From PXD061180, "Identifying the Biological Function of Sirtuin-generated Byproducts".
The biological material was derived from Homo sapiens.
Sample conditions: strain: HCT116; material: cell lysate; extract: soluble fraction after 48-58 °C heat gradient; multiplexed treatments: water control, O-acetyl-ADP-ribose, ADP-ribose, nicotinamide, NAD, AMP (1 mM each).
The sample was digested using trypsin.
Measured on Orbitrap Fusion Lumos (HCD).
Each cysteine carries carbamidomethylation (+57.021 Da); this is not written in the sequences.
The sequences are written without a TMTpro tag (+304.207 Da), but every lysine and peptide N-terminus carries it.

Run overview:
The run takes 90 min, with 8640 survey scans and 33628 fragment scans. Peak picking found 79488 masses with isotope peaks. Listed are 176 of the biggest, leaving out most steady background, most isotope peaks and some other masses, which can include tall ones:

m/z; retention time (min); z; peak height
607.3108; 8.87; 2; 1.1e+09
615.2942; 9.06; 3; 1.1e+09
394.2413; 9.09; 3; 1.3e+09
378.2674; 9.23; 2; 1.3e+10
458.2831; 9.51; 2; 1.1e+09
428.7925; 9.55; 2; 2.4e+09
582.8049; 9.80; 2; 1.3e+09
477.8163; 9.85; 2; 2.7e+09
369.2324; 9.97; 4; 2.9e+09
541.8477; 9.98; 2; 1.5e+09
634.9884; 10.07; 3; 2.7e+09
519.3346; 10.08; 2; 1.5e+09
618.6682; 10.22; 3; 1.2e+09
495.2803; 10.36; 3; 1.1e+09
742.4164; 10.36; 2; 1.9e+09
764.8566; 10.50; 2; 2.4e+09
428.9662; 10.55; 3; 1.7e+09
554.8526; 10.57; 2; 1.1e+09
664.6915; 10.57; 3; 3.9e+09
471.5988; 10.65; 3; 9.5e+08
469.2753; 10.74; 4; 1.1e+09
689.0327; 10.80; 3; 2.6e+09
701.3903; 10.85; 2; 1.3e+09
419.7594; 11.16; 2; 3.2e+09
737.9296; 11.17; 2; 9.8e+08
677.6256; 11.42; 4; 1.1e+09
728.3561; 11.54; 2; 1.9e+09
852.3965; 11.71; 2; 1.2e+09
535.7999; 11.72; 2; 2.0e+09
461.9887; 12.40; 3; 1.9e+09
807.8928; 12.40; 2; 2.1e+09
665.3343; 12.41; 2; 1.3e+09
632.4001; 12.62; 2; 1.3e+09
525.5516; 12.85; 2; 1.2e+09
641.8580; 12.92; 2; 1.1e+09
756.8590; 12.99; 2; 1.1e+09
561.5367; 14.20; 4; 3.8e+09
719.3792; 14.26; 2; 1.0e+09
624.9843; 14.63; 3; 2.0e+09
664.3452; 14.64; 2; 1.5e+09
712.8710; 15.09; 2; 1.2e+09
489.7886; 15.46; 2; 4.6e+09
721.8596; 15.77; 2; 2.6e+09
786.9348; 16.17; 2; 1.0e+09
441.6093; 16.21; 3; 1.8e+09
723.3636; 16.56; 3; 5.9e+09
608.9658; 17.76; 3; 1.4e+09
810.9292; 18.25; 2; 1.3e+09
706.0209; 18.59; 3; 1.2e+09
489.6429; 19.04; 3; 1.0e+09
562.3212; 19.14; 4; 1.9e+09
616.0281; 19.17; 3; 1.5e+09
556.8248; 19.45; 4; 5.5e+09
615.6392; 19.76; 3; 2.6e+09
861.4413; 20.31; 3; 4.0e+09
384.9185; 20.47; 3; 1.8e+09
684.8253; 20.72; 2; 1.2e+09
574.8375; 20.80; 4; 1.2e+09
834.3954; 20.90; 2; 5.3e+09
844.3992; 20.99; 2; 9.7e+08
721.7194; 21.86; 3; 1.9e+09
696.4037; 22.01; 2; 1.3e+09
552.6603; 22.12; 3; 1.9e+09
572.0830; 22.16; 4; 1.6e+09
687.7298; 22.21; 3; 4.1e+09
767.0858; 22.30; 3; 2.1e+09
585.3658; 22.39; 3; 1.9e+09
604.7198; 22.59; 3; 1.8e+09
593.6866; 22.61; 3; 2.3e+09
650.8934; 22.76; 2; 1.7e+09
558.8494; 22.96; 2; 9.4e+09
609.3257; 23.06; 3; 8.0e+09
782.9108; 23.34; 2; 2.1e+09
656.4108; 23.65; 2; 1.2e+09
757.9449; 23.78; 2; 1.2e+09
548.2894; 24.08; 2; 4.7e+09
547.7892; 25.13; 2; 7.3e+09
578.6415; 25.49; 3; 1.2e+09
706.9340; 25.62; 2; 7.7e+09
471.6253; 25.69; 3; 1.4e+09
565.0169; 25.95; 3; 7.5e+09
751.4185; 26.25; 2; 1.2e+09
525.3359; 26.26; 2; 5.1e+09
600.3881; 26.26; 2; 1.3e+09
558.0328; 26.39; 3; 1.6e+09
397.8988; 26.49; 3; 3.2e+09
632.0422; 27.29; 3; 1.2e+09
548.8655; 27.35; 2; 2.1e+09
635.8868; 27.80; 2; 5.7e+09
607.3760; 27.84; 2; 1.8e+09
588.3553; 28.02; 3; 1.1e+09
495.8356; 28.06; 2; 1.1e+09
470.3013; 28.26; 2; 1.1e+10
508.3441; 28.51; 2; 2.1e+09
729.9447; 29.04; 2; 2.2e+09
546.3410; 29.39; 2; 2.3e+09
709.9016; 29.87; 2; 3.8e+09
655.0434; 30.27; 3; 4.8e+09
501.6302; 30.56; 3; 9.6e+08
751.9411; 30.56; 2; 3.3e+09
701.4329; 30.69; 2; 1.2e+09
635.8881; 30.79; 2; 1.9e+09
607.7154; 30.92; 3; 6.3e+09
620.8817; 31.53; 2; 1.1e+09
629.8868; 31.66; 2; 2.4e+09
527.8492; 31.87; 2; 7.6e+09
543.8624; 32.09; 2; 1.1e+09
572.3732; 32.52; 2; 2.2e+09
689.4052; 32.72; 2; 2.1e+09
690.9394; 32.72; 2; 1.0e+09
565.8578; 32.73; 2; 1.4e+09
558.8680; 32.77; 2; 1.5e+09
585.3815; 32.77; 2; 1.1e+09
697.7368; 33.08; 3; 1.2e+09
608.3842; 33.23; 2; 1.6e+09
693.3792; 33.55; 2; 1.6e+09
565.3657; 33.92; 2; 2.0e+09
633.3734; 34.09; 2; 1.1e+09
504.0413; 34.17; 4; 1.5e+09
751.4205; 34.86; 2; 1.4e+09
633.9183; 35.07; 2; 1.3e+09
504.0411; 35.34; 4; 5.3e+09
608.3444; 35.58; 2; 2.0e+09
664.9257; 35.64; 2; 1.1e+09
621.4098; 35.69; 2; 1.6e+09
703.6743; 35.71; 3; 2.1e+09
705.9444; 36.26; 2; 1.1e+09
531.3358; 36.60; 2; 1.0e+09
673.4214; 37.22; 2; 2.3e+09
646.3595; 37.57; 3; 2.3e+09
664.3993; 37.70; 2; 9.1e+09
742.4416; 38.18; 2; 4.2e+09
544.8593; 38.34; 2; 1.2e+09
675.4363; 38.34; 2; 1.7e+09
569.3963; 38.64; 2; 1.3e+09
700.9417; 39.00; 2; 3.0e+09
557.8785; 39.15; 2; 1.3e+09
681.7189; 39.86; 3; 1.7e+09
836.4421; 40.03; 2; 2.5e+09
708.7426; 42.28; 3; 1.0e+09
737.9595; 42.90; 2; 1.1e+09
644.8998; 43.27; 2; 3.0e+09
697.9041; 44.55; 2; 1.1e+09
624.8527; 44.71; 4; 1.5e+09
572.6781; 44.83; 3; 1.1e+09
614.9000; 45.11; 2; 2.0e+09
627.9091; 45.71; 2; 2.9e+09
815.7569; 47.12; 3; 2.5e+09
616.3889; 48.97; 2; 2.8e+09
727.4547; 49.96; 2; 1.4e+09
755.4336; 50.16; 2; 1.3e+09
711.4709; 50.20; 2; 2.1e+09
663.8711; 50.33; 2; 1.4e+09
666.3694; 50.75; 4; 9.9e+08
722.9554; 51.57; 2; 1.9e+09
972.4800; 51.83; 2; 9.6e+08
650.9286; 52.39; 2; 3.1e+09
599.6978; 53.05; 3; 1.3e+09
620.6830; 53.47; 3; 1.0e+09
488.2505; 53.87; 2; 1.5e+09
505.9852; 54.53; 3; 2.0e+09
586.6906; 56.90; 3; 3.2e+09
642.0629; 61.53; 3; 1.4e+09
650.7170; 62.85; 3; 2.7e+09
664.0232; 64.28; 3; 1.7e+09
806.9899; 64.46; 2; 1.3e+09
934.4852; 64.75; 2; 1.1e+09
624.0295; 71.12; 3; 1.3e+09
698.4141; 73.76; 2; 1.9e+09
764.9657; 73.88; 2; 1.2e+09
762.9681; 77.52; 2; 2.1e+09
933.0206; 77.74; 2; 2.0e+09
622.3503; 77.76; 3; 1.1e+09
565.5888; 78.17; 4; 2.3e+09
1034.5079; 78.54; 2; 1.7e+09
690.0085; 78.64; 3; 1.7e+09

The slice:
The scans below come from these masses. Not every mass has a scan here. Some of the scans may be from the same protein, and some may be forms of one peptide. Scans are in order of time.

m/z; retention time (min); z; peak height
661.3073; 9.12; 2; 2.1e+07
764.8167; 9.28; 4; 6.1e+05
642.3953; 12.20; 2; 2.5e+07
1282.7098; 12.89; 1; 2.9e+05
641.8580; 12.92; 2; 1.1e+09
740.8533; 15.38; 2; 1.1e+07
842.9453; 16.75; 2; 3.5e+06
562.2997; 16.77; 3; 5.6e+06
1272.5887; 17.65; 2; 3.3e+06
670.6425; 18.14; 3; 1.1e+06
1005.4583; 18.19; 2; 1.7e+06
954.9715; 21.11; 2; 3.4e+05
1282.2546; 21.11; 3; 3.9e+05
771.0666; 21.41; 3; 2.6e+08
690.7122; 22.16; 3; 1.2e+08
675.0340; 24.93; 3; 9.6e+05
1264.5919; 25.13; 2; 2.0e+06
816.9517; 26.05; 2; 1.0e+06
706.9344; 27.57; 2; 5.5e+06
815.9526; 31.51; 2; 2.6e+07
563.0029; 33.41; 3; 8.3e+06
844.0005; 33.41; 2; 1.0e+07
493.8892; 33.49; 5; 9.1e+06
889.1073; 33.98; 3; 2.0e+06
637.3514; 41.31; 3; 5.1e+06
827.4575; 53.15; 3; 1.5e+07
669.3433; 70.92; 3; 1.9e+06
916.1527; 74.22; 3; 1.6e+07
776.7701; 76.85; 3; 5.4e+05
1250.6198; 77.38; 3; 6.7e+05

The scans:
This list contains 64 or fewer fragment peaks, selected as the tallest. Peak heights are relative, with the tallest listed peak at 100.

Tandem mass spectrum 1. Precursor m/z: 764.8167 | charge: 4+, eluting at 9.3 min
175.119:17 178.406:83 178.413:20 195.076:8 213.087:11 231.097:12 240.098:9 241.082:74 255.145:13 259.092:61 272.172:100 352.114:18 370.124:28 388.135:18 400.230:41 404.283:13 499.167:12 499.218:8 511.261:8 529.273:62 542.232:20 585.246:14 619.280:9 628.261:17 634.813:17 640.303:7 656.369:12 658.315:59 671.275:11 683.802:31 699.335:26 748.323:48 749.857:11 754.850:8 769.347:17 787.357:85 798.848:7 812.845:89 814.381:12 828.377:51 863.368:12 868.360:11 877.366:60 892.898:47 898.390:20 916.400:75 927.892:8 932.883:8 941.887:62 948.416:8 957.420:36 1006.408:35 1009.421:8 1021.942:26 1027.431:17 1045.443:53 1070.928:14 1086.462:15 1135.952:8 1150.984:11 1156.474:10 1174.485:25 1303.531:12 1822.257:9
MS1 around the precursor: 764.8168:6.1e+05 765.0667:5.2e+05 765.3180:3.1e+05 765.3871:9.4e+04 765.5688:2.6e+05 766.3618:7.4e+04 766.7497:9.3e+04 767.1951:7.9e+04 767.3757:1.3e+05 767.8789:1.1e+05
Peak assignments:
ion	m/z
y1	175.119
y2	272.172
y3	400.230
y4	529.273
y5	658.315
y6	787.357
y7	916.400
y8	1045.443
y9	1174.485
y10	1303.531
b1	404.283
b3	656.369
b7 2+	619.280
b8 2+	683.802
b9 2+	748.323
b9 3+	499.218
b10 2+	812.845
b10 3+	542.232
b11 2+	877.366
b11 3+	585.246
b12 2+	941.887
b12 3+	628.261
b13 2+	1006.408
b13 3+	671.275
b14 2+	1070.928
y2-NH3	255.145
y4-H2O	511.261
y5-H2O	640.303
y6-H2O	769.347
y7-H2O	898.390
y8-H2O	1027.431
y9-H2O	1156.474
b8-H3PO4 2+	634.813
b9-H3PO4 2+	699.335
b11-H3PO4 2+	828.377
b11-H2O 2+	868.360
b12-H3PO4 2+	892.898
b12-H2O 2+	932.883
b13-H3PO4 2+	957.420
b14-H3PO4 2+	1021.942
b15-H3PO4 2+	1086.462
b16-H3PO4 2+	1150.984
int(EE-CO)	231.097
int(EE-H2O)	241.082
int(EE)	259.092
int(EEE-H2O)	370.124
int(EEE)	388.135
Best hit: VHDRS[+79.9663]EEEEEEEEEEEEEQPR
Posterior probability: 0.95

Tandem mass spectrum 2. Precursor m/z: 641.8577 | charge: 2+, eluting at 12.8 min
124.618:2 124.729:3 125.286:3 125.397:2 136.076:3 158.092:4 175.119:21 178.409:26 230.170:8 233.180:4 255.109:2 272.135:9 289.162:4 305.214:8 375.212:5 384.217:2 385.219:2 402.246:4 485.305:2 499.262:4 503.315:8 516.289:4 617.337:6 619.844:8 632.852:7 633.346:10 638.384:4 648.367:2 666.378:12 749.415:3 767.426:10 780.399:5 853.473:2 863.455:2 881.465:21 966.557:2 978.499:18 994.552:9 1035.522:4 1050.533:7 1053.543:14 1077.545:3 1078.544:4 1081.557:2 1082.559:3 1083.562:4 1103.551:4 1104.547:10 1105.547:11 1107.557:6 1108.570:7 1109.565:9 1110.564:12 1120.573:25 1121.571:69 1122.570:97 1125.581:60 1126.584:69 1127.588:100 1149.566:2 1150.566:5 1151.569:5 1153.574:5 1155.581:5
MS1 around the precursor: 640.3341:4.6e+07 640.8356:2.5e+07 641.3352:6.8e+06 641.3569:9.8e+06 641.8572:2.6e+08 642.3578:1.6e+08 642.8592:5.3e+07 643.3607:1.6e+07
Peak assignments:
ion	m/z
y1	175.119
y2	289.162
y3	402.246
y4	516.289
y5	617.337
y6	780.399
b2	503.315
b3	666.378
b4	767.426
b5	881.465
b6	994.552
y1-NH3	158.092
y2-NH3	272.135
y3-NH3	385.219
y4-NH3	499.262
b2-H2O	485.305
b3-H2O	648.367
b4-H2O	749.415
b5-H2O	863.455
a3	638.384
a5	853.473
a6	966.557
precursor-H2O 2+	632.852
precursor-NH3 2+	633.346
immonium Y	136.076
tag ion	305.214
Best hit: PTYTNLNR
Posterior probability: 0.99

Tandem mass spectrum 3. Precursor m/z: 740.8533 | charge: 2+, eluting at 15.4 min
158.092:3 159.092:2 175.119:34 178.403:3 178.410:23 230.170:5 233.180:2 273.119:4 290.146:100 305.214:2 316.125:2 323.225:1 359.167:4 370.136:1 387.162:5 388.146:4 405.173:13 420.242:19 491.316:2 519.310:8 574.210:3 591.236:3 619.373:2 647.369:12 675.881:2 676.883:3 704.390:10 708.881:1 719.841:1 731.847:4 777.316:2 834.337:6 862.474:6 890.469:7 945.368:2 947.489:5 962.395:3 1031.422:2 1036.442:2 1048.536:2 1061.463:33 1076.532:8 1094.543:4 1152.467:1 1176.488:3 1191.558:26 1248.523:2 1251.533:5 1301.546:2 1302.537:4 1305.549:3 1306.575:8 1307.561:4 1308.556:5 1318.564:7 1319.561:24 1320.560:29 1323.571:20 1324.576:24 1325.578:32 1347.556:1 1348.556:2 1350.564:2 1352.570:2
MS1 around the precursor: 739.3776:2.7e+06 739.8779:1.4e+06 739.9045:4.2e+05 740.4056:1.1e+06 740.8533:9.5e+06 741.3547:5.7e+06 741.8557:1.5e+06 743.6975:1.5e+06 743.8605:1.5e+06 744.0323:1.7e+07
Peak assignments:
ion	m/z
y1	175.119
y2	290.146
y3	405.173
y5	591.236
y6	777.316
y7	834.337
y8	962.395
y9	1061.463
b1	420.242
b2	519.310
b3	647.369
b4	704.390
b5	890.469
b6	947.489
b7	1076.532
b8	1191.558
b9	1306.575
y1-NH3	158.092
y2-NH3	273.119
y3-H2O	387.162
y3-NH3	388.146
y5-NH3	574.210
y8-NH3	945.368
a2	491.316
a3	619.373
a5	862.474
a7	1048.536
precursor-H2O 2+	731.847
immonium W	159.092
tag ion	305.214
Best hit: DVQGWGEN[+0.9840]DR
Posterior probability: 0.99

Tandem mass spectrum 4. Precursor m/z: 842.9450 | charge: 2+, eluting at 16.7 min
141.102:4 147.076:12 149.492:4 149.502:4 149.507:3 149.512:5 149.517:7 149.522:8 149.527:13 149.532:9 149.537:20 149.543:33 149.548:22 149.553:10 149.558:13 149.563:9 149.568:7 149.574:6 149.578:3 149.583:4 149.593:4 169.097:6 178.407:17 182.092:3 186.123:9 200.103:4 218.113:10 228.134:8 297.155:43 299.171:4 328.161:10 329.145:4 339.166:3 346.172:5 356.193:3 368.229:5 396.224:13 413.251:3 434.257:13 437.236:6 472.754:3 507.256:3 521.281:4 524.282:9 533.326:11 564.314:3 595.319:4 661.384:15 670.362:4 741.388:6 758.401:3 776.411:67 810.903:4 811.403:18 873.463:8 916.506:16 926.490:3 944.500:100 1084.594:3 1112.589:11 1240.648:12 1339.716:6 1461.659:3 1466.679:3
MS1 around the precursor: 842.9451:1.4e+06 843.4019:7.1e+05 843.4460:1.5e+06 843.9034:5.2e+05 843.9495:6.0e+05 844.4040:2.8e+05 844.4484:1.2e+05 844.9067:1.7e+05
Peak assignments:
ion	m/z
y1	147.076
y2	218.113
y3	346.172
y7	741.388
b1	434.257
b2	533.326
b3	661.384
b4	776.411
b5	873.463
b6	944.500
b8	1112.589
b9	1240.648
b10	1339.716
y2-H2O	200.103
y3-H2O	328.161
y3-NH3	329.145
b4-H2O	758.401
b6-H2O	926.490
a6	916.506
a8	1084.594
int(PA-CO)	141.102
int(PA)	169.097
int(VQ)	228.134
int(PAQ)	297.155
int(AQV)	299.171
int(QVQ)	356.193
int(PAQV)	396.224
int(PAQVQ)	524.282
int(PAPAQV)	564.314
int(PAQVQA)	595.319
Best hit: EVQDPAPAQVQAQ
Posterior probability: 0.99

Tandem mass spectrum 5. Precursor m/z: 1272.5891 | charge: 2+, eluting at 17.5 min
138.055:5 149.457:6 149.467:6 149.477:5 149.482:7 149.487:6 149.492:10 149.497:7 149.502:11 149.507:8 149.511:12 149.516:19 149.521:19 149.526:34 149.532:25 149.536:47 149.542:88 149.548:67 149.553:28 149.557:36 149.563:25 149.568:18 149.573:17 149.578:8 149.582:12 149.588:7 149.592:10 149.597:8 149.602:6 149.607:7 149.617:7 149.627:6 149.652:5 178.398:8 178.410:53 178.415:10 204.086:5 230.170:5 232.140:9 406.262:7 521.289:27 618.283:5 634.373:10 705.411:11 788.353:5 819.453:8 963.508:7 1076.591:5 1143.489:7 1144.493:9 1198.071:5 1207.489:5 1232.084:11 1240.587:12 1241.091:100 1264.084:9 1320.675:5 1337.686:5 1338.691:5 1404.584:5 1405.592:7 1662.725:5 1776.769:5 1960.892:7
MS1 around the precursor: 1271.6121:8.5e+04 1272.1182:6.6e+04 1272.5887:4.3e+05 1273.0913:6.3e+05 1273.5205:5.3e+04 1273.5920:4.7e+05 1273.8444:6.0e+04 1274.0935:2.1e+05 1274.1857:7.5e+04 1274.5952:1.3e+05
Peak assignments:
ion	m/z
y2	232.140
y6	618.283
y11	1207.489
b1	406.262
b2	521.289
b3	634.373
b4	705.411
b5	819.453
b7	963.508
b8	1076.591
b11	1337.686
y8-CH4SO	788.353
y11-CH4SO	1143.489
y14-CH4SO	1404.584
precursor-CH4SO 2+	1240.587
precursor-NH3 2+	1264.084
y11-CH4SO isotope	1144.493
b11 isotope	1338.691
y14-CH4SO isotope	1405.592
Best hit: TDLANGSLSSSPEEM[+15.9949]SGAEEGR
Posterior probability: 0.90

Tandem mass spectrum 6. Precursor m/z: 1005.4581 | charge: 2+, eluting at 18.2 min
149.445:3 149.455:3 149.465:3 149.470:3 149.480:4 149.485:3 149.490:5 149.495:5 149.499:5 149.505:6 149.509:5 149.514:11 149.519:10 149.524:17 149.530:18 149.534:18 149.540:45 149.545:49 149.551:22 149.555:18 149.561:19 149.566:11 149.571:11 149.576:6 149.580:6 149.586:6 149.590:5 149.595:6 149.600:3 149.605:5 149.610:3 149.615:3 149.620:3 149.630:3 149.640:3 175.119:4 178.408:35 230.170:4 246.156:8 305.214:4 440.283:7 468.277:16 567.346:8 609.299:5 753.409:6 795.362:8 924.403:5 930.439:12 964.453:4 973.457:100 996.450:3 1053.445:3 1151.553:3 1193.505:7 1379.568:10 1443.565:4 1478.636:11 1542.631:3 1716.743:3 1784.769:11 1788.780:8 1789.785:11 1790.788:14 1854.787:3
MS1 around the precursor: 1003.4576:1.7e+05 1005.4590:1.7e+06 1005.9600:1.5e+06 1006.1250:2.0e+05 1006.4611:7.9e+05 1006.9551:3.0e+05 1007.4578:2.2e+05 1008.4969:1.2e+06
Peak assignments:
ion	m/z
y1	175.119
y2	246.156
y5	609.299
y7	795.362
y8	924.403
y9	1053.445
y13	1443.565
y14	1542.631
b1	468.277
b2	567.346
b4	753.409
y11-CH4SO	1193.505
y13-CH4SO	1379.568
y14-CH4SO	1478.636
b8-CH4SO	1151.553
a1	440.283
precursor-CH4SO 2+	973.457
precursor-H2O 2+	996.450
tag ion	305.214
Best hit: YVGEGM[+15.9949]EEGEFSEAR
Posterior probability: 0.90

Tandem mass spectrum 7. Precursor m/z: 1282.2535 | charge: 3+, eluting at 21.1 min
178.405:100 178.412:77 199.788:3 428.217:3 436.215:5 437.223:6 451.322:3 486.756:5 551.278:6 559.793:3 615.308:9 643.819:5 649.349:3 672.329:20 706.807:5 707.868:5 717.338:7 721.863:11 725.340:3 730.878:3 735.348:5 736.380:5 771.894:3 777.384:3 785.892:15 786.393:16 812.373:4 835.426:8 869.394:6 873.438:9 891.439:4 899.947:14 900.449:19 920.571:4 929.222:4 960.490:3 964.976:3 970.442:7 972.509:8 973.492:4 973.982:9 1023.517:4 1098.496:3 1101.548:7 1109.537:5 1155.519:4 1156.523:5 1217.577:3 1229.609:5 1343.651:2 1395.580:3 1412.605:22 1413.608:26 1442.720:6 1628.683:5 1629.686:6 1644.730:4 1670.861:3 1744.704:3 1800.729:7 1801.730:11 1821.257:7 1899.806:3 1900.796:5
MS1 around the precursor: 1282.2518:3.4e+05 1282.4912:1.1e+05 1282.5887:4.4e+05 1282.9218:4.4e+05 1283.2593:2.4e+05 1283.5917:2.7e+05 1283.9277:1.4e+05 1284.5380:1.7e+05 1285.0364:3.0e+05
Peak assignments:
ion	m/z
y4	436.215
y7	725.340
y8	812.373
y9	869.394
y10	970.442
y11	1098.496
y12	1155.519
y14	1412.605
y14 2+	706.807
y16	1628.683
y18	1800.729
y19	1899.806
b3	649.349
b4	736.380
b5	873.438
b5 2+	437.223
b6	972.509
b6 2+	486.756
b7	1101.548
b7 2+	551.278
b8	1229.609
b8 2+	615.308
b9 2+	643.819
b10	1343.651
b10 2+	672.329
b11	1442.720
b11 2+	721.863
b12 2+	785.892
b13 2+	835.426
b14 2+	899.947
y14-NH3	1395.580
b5-H2O 2+	428.217
b12-NH3 2+	777.384
b14-NH3 2+	891.439
b15-NH3 2+	964.976
b12 2+ isotope	786.393
b14 2+ isotope	900.449
y12 isotope	1156.523
y14 isotope	1413.608
y16 isotope	1629.686
y18 isotope	1801.730
y19 isotope	1900.796
Best hit: SEQSHVEQGGVQVEFVGDSEPCGQTGSTSTSSSR
Posterior probability: 0.99

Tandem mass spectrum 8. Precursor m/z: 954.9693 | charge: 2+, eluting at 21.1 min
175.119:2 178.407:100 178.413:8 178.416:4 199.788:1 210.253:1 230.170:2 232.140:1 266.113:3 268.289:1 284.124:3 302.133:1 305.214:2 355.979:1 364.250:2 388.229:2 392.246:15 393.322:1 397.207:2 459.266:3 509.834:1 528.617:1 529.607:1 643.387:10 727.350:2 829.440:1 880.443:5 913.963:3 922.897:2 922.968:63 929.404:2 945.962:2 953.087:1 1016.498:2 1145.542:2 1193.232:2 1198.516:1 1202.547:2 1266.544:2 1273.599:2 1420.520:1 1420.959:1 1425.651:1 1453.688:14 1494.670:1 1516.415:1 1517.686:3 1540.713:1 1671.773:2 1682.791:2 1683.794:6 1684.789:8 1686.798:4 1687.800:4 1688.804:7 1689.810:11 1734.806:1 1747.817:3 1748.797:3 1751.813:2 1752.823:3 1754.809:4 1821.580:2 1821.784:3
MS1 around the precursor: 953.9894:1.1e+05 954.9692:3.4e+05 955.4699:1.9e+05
Peak assignments:
ion	m/z
y1	175.119
y2	232.140
y4	388.229
y5	459.266
y7	643.387
y10	1016.498
y11	1145.542
y12	1273.599
y14	1517.686
b1	392.246
b8	1266.544
b14	1734.806
y14-CH4SO	1453.688
b5-CH4SO	829.440
b8-CH4SO	1202.547
a1	364.250
precursor-CH4SO 2+	922.968
precursor-H2O 2+	945.962
tag ion	305.214
Best hit: SPM[+15.9949]QEEEDLAAGVGR
Posterior probability: 0.90

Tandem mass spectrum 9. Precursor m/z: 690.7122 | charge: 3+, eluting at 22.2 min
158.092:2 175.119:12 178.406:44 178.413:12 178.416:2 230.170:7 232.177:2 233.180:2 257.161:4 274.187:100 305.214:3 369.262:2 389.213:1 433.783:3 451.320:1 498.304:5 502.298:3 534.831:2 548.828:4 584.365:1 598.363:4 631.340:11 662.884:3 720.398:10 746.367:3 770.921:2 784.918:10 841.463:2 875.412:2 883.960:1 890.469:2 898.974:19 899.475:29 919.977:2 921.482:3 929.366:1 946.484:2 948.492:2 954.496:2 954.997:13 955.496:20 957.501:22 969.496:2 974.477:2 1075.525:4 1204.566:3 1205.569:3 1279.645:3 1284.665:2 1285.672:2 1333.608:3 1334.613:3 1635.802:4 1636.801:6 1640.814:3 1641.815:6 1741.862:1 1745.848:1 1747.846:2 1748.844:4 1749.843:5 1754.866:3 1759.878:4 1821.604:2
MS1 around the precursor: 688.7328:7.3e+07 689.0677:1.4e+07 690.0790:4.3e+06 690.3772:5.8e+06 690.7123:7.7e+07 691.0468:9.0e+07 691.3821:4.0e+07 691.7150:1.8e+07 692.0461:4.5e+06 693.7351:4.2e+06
Peak assignments:
ion	m/z
y1	175.119
y2	274.187
y3	389.213
y4	502.298
y5	631.340
y6	746.367
y7	875.412
y8	974.477
y9	1075.525
y10	1204.566
y11	1333.608
b1 2+	369.262
b2 2+	433.783
b3 2+	498.304
b4 2+	548.828
b5 2+	598.363
b6 2+	662.884
b7 2+	720.398
b8 2+	784.918
b9 2+	841.463
b10 2+	898.974
y1-NH3	158.092
y2-NH3	257.161
tag ion	305.214
b10 2+ isotope	899.475
y10 isotope	1205.569
y11 isotope	1334.613
Best hit: KEETVEDEIDVR
Posterior probability: 0.99

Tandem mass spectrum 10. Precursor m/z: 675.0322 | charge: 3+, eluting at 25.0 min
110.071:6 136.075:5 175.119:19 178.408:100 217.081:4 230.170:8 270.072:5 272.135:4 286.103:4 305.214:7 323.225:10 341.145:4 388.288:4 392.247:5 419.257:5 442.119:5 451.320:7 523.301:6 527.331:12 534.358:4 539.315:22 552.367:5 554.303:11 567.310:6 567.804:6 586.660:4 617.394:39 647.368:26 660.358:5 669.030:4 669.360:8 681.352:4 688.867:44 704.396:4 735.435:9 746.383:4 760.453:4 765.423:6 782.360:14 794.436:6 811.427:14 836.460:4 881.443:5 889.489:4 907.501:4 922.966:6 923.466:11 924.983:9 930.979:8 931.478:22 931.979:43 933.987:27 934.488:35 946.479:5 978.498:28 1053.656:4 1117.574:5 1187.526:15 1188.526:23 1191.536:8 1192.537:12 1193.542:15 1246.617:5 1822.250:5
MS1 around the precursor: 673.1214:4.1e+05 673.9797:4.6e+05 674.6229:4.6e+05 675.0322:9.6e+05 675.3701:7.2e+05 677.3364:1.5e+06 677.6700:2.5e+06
Peak assignments:
ion	m/z
y1	175.119
y7	881.443
y8	978.498
y9 2+	567.804
y11 2+	688.867
y12 2+	746.383
b1	419.257
b3	647.368
b4	760.453
b5	889.489
b6 2+	523.301
b11 2+	811.427
b13 2+	924.983
y2-NH3	272.135
y9-NH3	1117.574
y10-NH3	1246.617
precursor-H2O 3+	669.030
precursor-NH3 3+	669.360
immonium Y	136.075
tag ion	305.214
Best hit: NLDIERPTYTNLNR
Posterior probability: 0.99

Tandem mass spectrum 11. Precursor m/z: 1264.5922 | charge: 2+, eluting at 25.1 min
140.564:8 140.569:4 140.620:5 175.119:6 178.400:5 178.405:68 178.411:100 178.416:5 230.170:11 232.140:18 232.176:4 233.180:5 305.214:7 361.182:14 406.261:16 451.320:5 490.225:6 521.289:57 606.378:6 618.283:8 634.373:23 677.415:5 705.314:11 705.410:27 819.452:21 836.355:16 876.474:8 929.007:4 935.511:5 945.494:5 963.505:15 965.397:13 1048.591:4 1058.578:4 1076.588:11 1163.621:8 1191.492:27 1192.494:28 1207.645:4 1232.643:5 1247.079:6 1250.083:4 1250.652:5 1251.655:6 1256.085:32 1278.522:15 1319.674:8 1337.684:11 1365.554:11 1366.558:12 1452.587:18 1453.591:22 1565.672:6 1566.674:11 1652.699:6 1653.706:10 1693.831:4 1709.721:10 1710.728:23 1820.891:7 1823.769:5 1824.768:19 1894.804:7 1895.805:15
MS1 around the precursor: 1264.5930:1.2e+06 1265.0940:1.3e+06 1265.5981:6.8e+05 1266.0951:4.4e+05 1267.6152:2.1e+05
Relative to scan 5, this peptide measures about 15.99 Da lighter. Shared peaks include that scan's b3, b4, b5, b7, b8, b11, y2 and y6. Moved by the same mass: that scan's y11 to 1191.492.
Peak assignments:
ion	m/z
y1	175.119
y2	232.140
y3	361.182
y4	490.225
y6	618.283
y7	705.314
y8	836.355
y9	965.397
y11	1191.492
y12	1278.522
y13	1365.554
y14	1452.587
y15	1565.672
y16	1652.699
y17	1709.721
y18	1823.769
y19	1894.804
b1	406.261
b2	521.289
b3	634.373
b4	705.410
b5	819.452
b6	876.474
b7	963.505
b8	1076.588
b9	1163.621
b10	1250.652
b11	1337.684
b7-H2O	945.494
b8-H2O	1058.578
b10-H2O	1232.643
b11-H2O	1319.674
a3	606.378
a4	677.415
a7	935.511
a8	1048.591
precursor-NH3 2+	1256.085
tag ion	305.214
y11 isotope	1192.494
b10 isotope	1251.655
y13 isotope	1366.558
y14 isotope	1453.591
y15 isotope	1566.674
y16 isotope	1653.706
y19 isotope	1895.805
Best hit: TDLANGSLSSSPEEMSGAEEGR
Posterior probability: 0.99

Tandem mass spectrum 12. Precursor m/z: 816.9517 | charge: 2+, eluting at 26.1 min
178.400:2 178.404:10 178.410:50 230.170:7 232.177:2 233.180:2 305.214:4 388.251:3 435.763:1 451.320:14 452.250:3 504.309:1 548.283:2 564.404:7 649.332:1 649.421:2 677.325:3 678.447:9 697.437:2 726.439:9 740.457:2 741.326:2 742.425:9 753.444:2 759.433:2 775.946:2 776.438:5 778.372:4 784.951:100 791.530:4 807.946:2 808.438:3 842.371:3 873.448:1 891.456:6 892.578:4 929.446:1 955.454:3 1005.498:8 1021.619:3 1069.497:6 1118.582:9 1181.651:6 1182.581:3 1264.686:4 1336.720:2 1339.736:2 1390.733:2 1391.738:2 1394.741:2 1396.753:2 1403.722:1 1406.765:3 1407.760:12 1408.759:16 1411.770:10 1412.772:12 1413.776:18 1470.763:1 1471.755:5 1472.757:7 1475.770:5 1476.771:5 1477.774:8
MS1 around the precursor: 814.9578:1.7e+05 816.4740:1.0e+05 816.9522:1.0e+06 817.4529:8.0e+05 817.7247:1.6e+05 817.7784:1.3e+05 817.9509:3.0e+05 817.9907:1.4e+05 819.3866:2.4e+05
Peak assignments:
ion	m/z
y1	451.320
y2	564.404
y3	678.447
y4	791.530
y5	892.578
y6	1021.619
y7	1181.651
b1	452.250
b3	741.326
b4	842.371
b5	955.454
b6	1069.497
b7	1182.581
b2-CH4SO	548.283
b3-CH4SO	677.325
b4-CH4SO	778.372
b5-CH4SO	891.456
b6-CH4SO	1005.498
b7-CH4SO	1118.582
precursor-CH4SO 2+	784.951
precursor-H2O 2+	807.946
precursor-NH3 2+	808.438
tag ion	305.214
Best hit: M[+15.9949]CETLNLK
Posterior probability: 0.99

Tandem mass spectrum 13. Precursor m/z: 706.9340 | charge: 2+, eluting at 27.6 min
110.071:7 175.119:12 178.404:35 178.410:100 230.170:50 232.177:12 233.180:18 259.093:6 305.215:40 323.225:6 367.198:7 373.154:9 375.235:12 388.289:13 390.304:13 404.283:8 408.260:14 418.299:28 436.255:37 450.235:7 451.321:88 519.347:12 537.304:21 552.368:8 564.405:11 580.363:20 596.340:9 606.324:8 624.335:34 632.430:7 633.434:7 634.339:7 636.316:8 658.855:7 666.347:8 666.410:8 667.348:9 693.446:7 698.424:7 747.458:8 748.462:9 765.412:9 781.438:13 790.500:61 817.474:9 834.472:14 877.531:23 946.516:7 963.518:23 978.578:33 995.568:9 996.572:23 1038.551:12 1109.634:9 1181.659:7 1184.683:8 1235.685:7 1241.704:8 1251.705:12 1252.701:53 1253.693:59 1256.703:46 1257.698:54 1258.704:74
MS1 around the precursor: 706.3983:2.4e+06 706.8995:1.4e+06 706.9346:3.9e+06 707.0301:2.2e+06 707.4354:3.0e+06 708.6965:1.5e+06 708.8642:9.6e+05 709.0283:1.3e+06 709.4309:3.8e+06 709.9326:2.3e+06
Peak assignments:
ion	m/z
y1	451.321
y3	666.410
y4	781.438
y6	995.568
b1	418.299
b2	519.347
b3	632.430
b4	747.458
a1	390.304
precursor-NH3 2+	698.424
tag ion	305.215
Best hit: ITIDTNK
Posterior probability: 0.90

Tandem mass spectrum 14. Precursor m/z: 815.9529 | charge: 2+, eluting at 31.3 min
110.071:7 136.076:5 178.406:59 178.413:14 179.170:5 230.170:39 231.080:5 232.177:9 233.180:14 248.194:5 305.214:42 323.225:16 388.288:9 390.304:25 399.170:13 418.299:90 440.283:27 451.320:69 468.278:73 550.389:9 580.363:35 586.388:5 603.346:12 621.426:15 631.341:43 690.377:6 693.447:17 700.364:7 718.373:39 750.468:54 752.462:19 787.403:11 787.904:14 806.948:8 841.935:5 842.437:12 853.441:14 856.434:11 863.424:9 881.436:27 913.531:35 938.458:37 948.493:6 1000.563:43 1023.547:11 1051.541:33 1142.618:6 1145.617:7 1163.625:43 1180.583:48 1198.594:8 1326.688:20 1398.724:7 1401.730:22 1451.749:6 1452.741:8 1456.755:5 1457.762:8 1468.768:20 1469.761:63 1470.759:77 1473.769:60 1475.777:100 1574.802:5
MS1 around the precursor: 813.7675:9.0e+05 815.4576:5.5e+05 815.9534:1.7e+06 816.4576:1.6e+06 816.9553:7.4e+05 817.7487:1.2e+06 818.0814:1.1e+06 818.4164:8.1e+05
Peak assignments:
ion	m/z
y1	451.320
y2	580.363
y3	693.447
y4	750.468
y5	913.531
y6	1000.563
y7	1163.625
b1	468.278
b2	631.341
b3	718.373
b4	881.436
b5	938.458
b6	1051.541
b7	1180.583
y7-H2O	1145.617
b3-H2O	700.364
b4-H2O	863.424
a1	440.283
a2	603.346
a3	690.377
a4	853.441
a6	1023.547
precursor-H2O 2+	806.948
immonium Y	136.076
tag ion	305.214
Best hit: YYSYGLEK
Posterior probability: 0.99

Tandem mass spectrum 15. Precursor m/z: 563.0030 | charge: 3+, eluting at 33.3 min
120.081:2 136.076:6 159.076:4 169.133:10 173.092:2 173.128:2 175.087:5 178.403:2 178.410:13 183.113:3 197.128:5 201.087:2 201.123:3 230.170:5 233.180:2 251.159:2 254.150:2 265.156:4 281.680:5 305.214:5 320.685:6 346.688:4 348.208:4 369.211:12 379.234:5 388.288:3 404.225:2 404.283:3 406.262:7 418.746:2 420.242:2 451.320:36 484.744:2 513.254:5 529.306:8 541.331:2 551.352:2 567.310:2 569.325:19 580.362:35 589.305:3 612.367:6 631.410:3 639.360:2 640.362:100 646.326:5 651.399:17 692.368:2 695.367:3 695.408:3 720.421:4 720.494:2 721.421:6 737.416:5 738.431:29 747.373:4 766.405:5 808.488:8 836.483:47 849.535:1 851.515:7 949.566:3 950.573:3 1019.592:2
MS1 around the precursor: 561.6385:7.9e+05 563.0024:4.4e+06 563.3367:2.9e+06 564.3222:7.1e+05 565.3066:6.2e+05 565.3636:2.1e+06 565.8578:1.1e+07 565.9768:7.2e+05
Peak assignments:
ion	m/z
y1	451.320
y2	580.362
y3	651.399
y4	738.431
y5	851.515
b1	406.262
b2	569.325
b3	640.362
b4	737.416
b5	836.483
b6	949.566
y2-H2O 2+	281.680
y4-H2O	720.421
a2	541.331
a3	612.367
a5	808.488
int(SA)	159.076
int(PV-CO)	169.133
int(AE-CO)	173.092
int(IS-CO)	173.128
int(IS-H2O)	183.113
int(PV)	197.128
int(AE)	201.087
int(IS)	201.123
immonium Y	136.076
tag ion	305.214
b6 isotope	950.573
Best hit: TYAPVISAEK
Posterior probability: 0.99

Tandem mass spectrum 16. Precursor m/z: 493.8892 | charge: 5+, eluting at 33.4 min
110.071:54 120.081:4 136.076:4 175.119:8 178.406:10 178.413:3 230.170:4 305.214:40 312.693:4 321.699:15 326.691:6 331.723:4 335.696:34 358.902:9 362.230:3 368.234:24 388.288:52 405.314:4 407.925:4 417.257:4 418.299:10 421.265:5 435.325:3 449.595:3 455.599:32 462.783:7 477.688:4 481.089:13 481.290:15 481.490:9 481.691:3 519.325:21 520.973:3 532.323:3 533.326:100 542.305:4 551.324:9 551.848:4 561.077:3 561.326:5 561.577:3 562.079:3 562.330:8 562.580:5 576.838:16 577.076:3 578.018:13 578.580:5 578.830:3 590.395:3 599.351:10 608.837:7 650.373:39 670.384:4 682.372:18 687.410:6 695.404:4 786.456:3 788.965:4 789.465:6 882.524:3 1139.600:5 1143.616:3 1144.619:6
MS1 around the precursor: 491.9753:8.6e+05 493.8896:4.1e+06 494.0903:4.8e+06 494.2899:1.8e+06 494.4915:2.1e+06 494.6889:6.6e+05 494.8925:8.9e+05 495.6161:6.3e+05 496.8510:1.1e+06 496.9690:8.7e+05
Peak assignments:
ion	m/z
y1	175.119
y4 2+	421.265
y6 2+	551.324
y7 2+	608.837
y8 2+	682.372
y9 3+	599.351
b1	418.299
b2	533.326
b3	670.384
b3 2+	335.696
b4 2+	551.848
b4 3+	368.234
b5 3+	417.257
b6 3+	455.599
b8 3+	542.305
y2-NH3	590.395
y6-CH4SO 2+	519.325
y7-CH4SO 2+	576.838
y8-CH4SO 2+	650.373
b3-H2O 2+	326.691
precursor-CH4SO 5+	481.089
int(KFD)	695.404
immonium H	110.071
immonium F	120.081
immonium Y	136.076
tag ion	305.214
precursor-CH4SO 5+ isotope	481.290
precursor-CH4SO 5+ 2nd isotope	481.490
precursor-CH4SO 5+ 3rd isotope	481.691
Best hit: LDHKFDLM[+15.9949]YAKR
Posterior probability: 0.99

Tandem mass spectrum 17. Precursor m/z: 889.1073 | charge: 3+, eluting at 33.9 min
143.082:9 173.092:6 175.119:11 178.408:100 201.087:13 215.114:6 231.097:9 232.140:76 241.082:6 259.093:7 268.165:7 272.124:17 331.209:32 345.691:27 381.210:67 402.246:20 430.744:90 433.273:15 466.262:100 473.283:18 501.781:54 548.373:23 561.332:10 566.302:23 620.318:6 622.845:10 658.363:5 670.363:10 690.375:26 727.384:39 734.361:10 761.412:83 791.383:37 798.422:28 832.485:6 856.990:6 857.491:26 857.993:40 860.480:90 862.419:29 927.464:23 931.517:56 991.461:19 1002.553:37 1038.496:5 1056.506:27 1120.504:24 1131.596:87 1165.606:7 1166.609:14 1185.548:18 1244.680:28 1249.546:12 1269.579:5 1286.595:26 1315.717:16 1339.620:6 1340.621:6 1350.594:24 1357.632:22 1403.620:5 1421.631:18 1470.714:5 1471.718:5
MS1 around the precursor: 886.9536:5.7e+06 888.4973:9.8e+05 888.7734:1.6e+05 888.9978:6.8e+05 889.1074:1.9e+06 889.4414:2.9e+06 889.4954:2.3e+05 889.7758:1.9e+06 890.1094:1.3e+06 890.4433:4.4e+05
Peak assignments:
ion	m/z
y1	175.119
y2	232.140
y3	331.209
y4	402.246
y5	473.283
y6	620.318
y7	734.361
y8	791.383
y9	862.419
y10	991.461
y11	1120.504
y12	1249.546
y13	1350.594
y14	1421.631
b1	433.273
b2	561.332
b3	690.375
b4	761.412
b5	860.480
b6	931.517
b7	1002.553
b8	1131.596
b9	1244.680
b10	1315.717
y2-NH3	215.114
y7-CH4SO	670.363
y8-CH4SO	727.384
y9-CH4SO	798.422
y10-CH4SO	927.464
y11-CH4SO	1056.506
y12-CH4SO	1185.548
y13-CH4SO	1286.595
y14-CH4SO	1357.632
y14-H2O	1403.620
y15-CH4SO	1470.714
a5	832.485
int(AA)	143.082
int(AT)	173.092
int(EA)	201.087
int(TE)	231.097
int(EE-H2O)	241.082
int(EE)	259.093
int(AAE)	272.124
y15-CH4SO isotope	1471.718
Best hit: QQEAVAAEIATEEEAGNM[+15.9949]AAVGR
Posterior probability: 0.99

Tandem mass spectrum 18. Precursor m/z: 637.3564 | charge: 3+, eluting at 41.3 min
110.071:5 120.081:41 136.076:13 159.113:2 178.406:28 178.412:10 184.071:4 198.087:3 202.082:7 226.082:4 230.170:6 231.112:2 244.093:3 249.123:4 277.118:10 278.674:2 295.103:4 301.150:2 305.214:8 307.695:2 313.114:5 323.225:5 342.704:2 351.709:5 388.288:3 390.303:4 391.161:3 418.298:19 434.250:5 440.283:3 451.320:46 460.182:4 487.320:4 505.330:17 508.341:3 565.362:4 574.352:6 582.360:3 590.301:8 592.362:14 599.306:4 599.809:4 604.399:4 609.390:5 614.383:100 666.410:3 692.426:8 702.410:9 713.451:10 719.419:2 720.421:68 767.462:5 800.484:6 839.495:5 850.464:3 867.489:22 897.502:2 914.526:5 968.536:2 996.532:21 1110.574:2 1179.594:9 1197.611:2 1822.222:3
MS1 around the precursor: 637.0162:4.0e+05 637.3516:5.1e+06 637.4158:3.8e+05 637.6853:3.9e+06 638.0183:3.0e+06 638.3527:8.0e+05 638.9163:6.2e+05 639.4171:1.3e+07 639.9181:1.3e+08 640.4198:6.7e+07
Peak assignments:
ion	m/z
y1	451.320
y2	614.383
y2 2+	307.695
y3	713.451
y4	800.484
y5	914.526
b1	418.298
b2	505.330
b3	592.362
b4	720.421
b5	867.489
b6	996.532
b7	1110.574
b8	1197.611
y5-NH3	897.502
b2-H2O	487.320
b3-H2O	574.352
b4-H2O	702.410
b5-NH3	850.464
b8-H2O	1179.594
a1	390.303
a4	692.426
a5	839.495
a6	968.536
int(NS-H2O)	184.071
int(NS)	202.082
int(EN-H2O)	226.082
int(EN)	244.093
int(FE-CO)	249.123
int(FE)	277.118
int(NSV)	301.150
int(FEN)	391.161
immonium F	120.081
immonium Y	136.076
tag ion	305.214
Best hit: LSSQFENSVYK
Posterior probability: 0.99

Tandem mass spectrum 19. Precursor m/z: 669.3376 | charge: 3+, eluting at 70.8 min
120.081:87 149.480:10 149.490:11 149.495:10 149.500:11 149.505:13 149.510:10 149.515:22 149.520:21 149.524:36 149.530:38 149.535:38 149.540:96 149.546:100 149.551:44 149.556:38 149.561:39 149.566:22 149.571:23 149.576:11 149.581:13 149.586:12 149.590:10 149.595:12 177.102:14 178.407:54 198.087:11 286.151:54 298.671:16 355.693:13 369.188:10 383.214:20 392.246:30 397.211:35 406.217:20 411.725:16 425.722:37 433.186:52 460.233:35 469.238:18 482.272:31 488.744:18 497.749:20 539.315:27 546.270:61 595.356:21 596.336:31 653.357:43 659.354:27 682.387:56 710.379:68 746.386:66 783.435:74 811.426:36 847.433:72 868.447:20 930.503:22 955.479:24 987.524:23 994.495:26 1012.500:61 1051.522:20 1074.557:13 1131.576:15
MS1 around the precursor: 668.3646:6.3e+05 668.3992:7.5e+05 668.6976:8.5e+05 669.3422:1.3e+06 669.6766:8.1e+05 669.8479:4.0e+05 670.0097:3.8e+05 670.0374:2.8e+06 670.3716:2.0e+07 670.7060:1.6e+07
Peak assignments:
ion	m/z
y2	286.151
y3	433.186
y4	546.270
y5	659.354
y6	746.386
y7	847.433
y8	994.495
y8 2+	497.749
y9	1051.522
b1	392.246
b2	539.315
b3	596.336
b4	653.357
b5	710.379
b6	811.426
b7	868.447
b8	955.479
b9	1012.500
y3-CH4SO	369.188
y4-CH4SO	482.272
y5-CH4SO	595.356
y8-CH4SO	930.503
y8-H2O 2+	488.744
y9-CH4SO	987.524
y10-CH4SO	1074.557
y11-CH4SO	1131.576
a5	682.387
a6	783.435
immonium F	120.081
Best hit: SFGGGTGSGFTSLLM[+15.9949]E[-18.0106]R
Posterior probability: 0.85

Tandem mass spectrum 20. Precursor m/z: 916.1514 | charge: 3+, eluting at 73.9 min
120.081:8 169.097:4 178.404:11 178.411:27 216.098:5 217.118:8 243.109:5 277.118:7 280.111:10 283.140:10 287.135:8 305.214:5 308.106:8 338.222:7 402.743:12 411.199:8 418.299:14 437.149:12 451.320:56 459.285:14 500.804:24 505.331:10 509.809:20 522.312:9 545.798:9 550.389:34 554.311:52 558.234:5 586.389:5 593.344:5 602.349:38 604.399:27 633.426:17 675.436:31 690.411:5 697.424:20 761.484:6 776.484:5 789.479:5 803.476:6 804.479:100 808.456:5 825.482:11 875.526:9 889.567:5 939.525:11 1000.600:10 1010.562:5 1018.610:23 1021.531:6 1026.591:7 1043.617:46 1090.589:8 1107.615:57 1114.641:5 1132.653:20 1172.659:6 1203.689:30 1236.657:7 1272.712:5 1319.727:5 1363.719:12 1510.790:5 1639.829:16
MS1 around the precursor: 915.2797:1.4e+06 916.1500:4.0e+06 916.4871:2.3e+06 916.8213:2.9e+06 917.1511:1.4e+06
Peak assignments:
ion	m/z
y1	451.320
y2	550.389
y3	697.424
y4	825.482
y5	939.525
y6	1010.562
y7	1107.615
y7 2+	554.311
y8	1236.657
b1	418.299
b2	505.331
b3	604.399
b4	675.436
b5	804.479
b7	1018.610
b8	1132.653
b9	1203.689
b10	1363.719
b11	1510.790
b12	1639.829
y3-CH4SO	633.426
y4-CH4SO	761.484
y4-NH3	808.456
y5-CH4SO	875.526
y7-CH4SO	1043.617
y7-NH3	1090.589
y7-CH4SO 2+	522.312
y7-NH3 2+	545.798
y8-CH4SO	1172.659
y9-CH4SO	1319.727
b3-H2O	586.389
b7-H2O	1000.600
b8-H2O	1114.641
a5	776.484
int(PA)	169.097
int(TN)	216.098
int(NQ)	243.109
int(FE)	277.118
int(CF-CO)	280.111
int(PAN)	283.140
int(TNA)	287.135
int(CF)	308.106
int(PANQ)	411.199
int(CFE)	437.149
int(PANQM[+15.9949])	558.234
immonium F	120.081
tag ion	305.214
Best hit: LSVAEITNACFEPANQM[+15.9949]VK
Posterior probability: 0.99

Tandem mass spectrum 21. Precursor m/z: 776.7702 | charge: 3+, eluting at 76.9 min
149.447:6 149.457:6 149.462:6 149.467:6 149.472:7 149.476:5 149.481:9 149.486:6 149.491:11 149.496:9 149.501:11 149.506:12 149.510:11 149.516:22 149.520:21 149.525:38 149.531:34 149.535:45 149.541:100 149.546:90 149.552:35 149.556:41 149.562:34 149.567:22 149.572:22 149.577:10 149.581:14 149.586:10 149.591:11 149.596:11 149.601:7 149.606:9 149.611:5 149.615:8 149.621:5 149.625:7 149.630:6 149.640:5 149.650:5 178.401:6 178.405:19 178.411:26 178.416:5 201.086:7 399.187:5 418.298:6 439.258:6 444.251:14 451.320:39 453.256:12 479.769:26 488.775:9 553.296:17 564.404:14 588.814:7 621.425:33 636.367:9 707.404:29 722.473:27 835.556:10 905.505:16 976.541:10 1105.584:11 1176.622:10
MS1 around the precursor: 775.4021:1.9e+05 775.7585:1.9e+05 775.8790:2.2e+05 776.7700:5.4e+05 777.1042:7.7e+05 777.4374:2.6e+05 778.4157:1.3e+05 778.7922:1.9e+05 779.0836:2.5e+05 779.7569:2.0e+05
Peak assignments:
ion	m/z
y1	451.320
y2	564.404
y3	621.425
y4	722.473
y5	835.556
b1	418.298
b2	636.367
b3	707.404
b5	905.505
b6	976.541
b7	1105.584
b8	1176.622
Best hit: IW[+31.9898]APTAEASTELTGLK
Posterior probability: 0.90

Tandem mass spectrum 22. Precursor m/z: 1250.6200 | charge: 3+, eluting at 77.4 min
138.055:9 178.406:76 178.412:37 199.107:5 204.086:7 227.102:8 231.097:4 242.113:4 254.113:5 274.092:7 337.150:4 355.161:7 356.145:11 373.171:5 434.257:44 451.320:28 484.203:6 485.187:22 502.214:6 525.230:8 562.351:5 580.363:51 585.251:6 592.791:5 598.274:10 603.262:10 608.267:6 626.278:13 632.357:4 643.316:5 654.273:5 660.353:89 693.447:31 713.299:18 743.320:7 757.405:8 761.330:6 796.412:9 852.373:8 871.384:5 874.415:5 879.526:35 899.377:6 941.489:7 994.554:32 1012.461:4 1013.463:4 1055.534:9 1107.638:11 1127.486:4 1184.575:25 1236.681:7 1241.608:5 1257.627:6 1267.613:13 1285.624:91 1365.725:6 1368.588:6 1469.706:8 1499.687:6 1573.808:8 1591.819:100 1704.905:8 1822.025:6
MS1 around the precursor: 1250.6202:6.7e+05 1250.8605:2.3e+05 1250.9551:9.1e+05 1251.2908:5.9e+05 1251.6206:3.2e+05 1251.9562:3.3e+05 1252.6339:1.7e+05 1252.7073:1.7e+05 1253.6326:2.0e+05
Peak assignments:
ion	m/z
y1	451.320
y2	580.363
y3	693.447
y4	879.526
y5	994.554
y6	1107.638
y7	1236.681
y8	1365.725
y10	1591.819
y10 2+	796.412
y11	1704.905
b1	434.257
b3	660.353
b4	757.405
b6	941.489
b7	1055.534
b8	1184.575
b9	1285.624
b11	1469.706
y2-H2O	562.351
y10-H2O	1573.808
b9-H2O	1267.613
a3	632.357
a9	1257.627
int(TP)	199.107
int(PE)	227.102
int(ET)	231.097
int(PEE)	356.145
int(TPSS)	373.171
int(PEEE)	485.187
int(PSSTE)	502.214
int(PPSNE)	525.230
int(PEEEI)	598.274
int(PSSTET)	603.262
int(PPSNET)	626.278
int(PEEEID)	713.299
Best hit: EPEPPSNETPSSTETSAIPEEEIDWIEK
Posterior probability: 0.99

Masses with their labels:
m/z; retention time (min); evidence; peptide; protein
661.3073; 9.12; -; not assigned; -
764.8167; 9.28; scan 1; VHDRS[+79.9663]EEEEEEEEEEEEEQPR; DCAF8
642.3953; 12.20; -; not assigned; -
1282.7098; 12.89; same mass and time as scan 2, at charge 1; PTYTNLNR; TUBA1A (or a close relative)
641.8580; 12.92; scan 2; PTYTNLNR; TUBA1A (or a close relative)
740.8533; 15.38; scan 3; DVQGWGEN[+0.9840]DR; PPP1CB (or a close relative)
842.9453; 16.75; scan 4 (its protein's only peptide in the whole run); EVQDPAPAQVQAQ; MRPL43 (rests on one peptide)
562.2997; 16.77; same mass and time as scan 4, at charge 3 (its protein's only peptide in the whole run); EVQDPAPAQVQAQ; MRPL43 (rests on one peptide)
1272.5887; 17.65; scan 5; TDLANGSLSSSPEEM[+15.9949]SGAEEGR; DCAF8
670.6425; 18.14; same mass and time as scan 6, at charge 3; YVGEGM[+15.9949]EEGEFSEAR; TUBA1A (or a close relative)
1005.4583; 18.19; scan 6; YVGEGM[+15.9949]EEGEFSEAR; TUBA1A (or a close relative)
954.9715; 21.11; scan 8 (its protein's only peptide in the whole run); SPM[+15.9949]QEEEDLAAGVGR; BAP1 (rests on one peptide)
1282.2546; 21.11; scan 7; SEQSHVEQGGVQVEFVGDSEPCGQTGSTSTSSSR; MORC3
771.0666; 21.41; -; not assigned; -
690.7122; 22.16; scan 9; KEETVEDEIDVR; MORC3
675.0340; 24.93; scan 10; NLDIERPTYTNLNR; TUBA1A (or a close relative)
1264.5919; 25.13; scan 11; TDLANGSLSSSPEEMSGAEEGR; DCAF8
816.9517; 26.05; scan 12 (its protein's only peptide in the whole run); M[+15.9949]CETLNLK; STAT6 (rests on one peptide)
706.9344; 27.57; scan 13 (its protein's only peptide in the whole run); ITIDTNK; BBS9 (rests on one peptide)
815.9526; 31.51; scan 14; YYSYGLEK; LARP1
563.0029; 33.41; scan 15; TYAPVISAEK; TUBA1A (or a close relative)
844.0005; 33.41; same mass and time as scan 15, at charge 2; TYAPVISAEK; TUBA1A (or a close relative)
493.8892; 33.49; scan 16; LDHKFDLM[+15.9949]YAKR; TUBA1A (or a close relative)
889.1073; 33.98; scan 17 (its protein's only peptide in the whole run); QQEAVAAEIATEEEAGNM[+15.9949]AAVGR; CFAP74 (rests on one peptide)
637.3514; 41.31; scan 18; LSSQFENSVYK; MORC3
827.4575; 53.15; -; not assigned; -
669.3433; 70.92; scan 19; SFGGGTGSGFTSLLM[+15.9949]E[-18.0106]R; TUBA1A (or a close relative)
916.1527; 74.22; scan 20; LSVAEITNACFEPANQM[+15.9949]VK; TUBA1A (or a close relative)
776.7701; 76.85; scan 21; IW[+31.9898]APTAEASTELTGLK; DCAF8
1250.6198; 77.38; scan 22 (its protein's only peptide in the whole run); EPEPPSNETPSSTETSAIPEEEIDWIEK; MFSD6 (rests on one peptide)

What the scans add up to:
- Scans 1, 5, 11 and 21: 3 peptides of DDB1- and CUL4-associated factor 8 (DCAF8, Q5TAQ9). These scans cover residues 12-33, 95-115 and 504-519 of its 597 residues.
- Scans 2, 6, 10, 15, 16, 19 and 20: 7 peptides of Tubulin alpha-1A chain (TUBA1A, Q71U36). These scans cover residues 140-156, 216-229, 271-280, 286-304, 391-402 and 408-422 of its 451 residues. Each could also come from a close relative.
- Scans 7, 9 and 18: 3 peptides of MORC family CW-type zinc finger protein 3 (MORC3, Q14149). These scans cover residues 559-569, 598-631 and 651-662 of its 939 residues.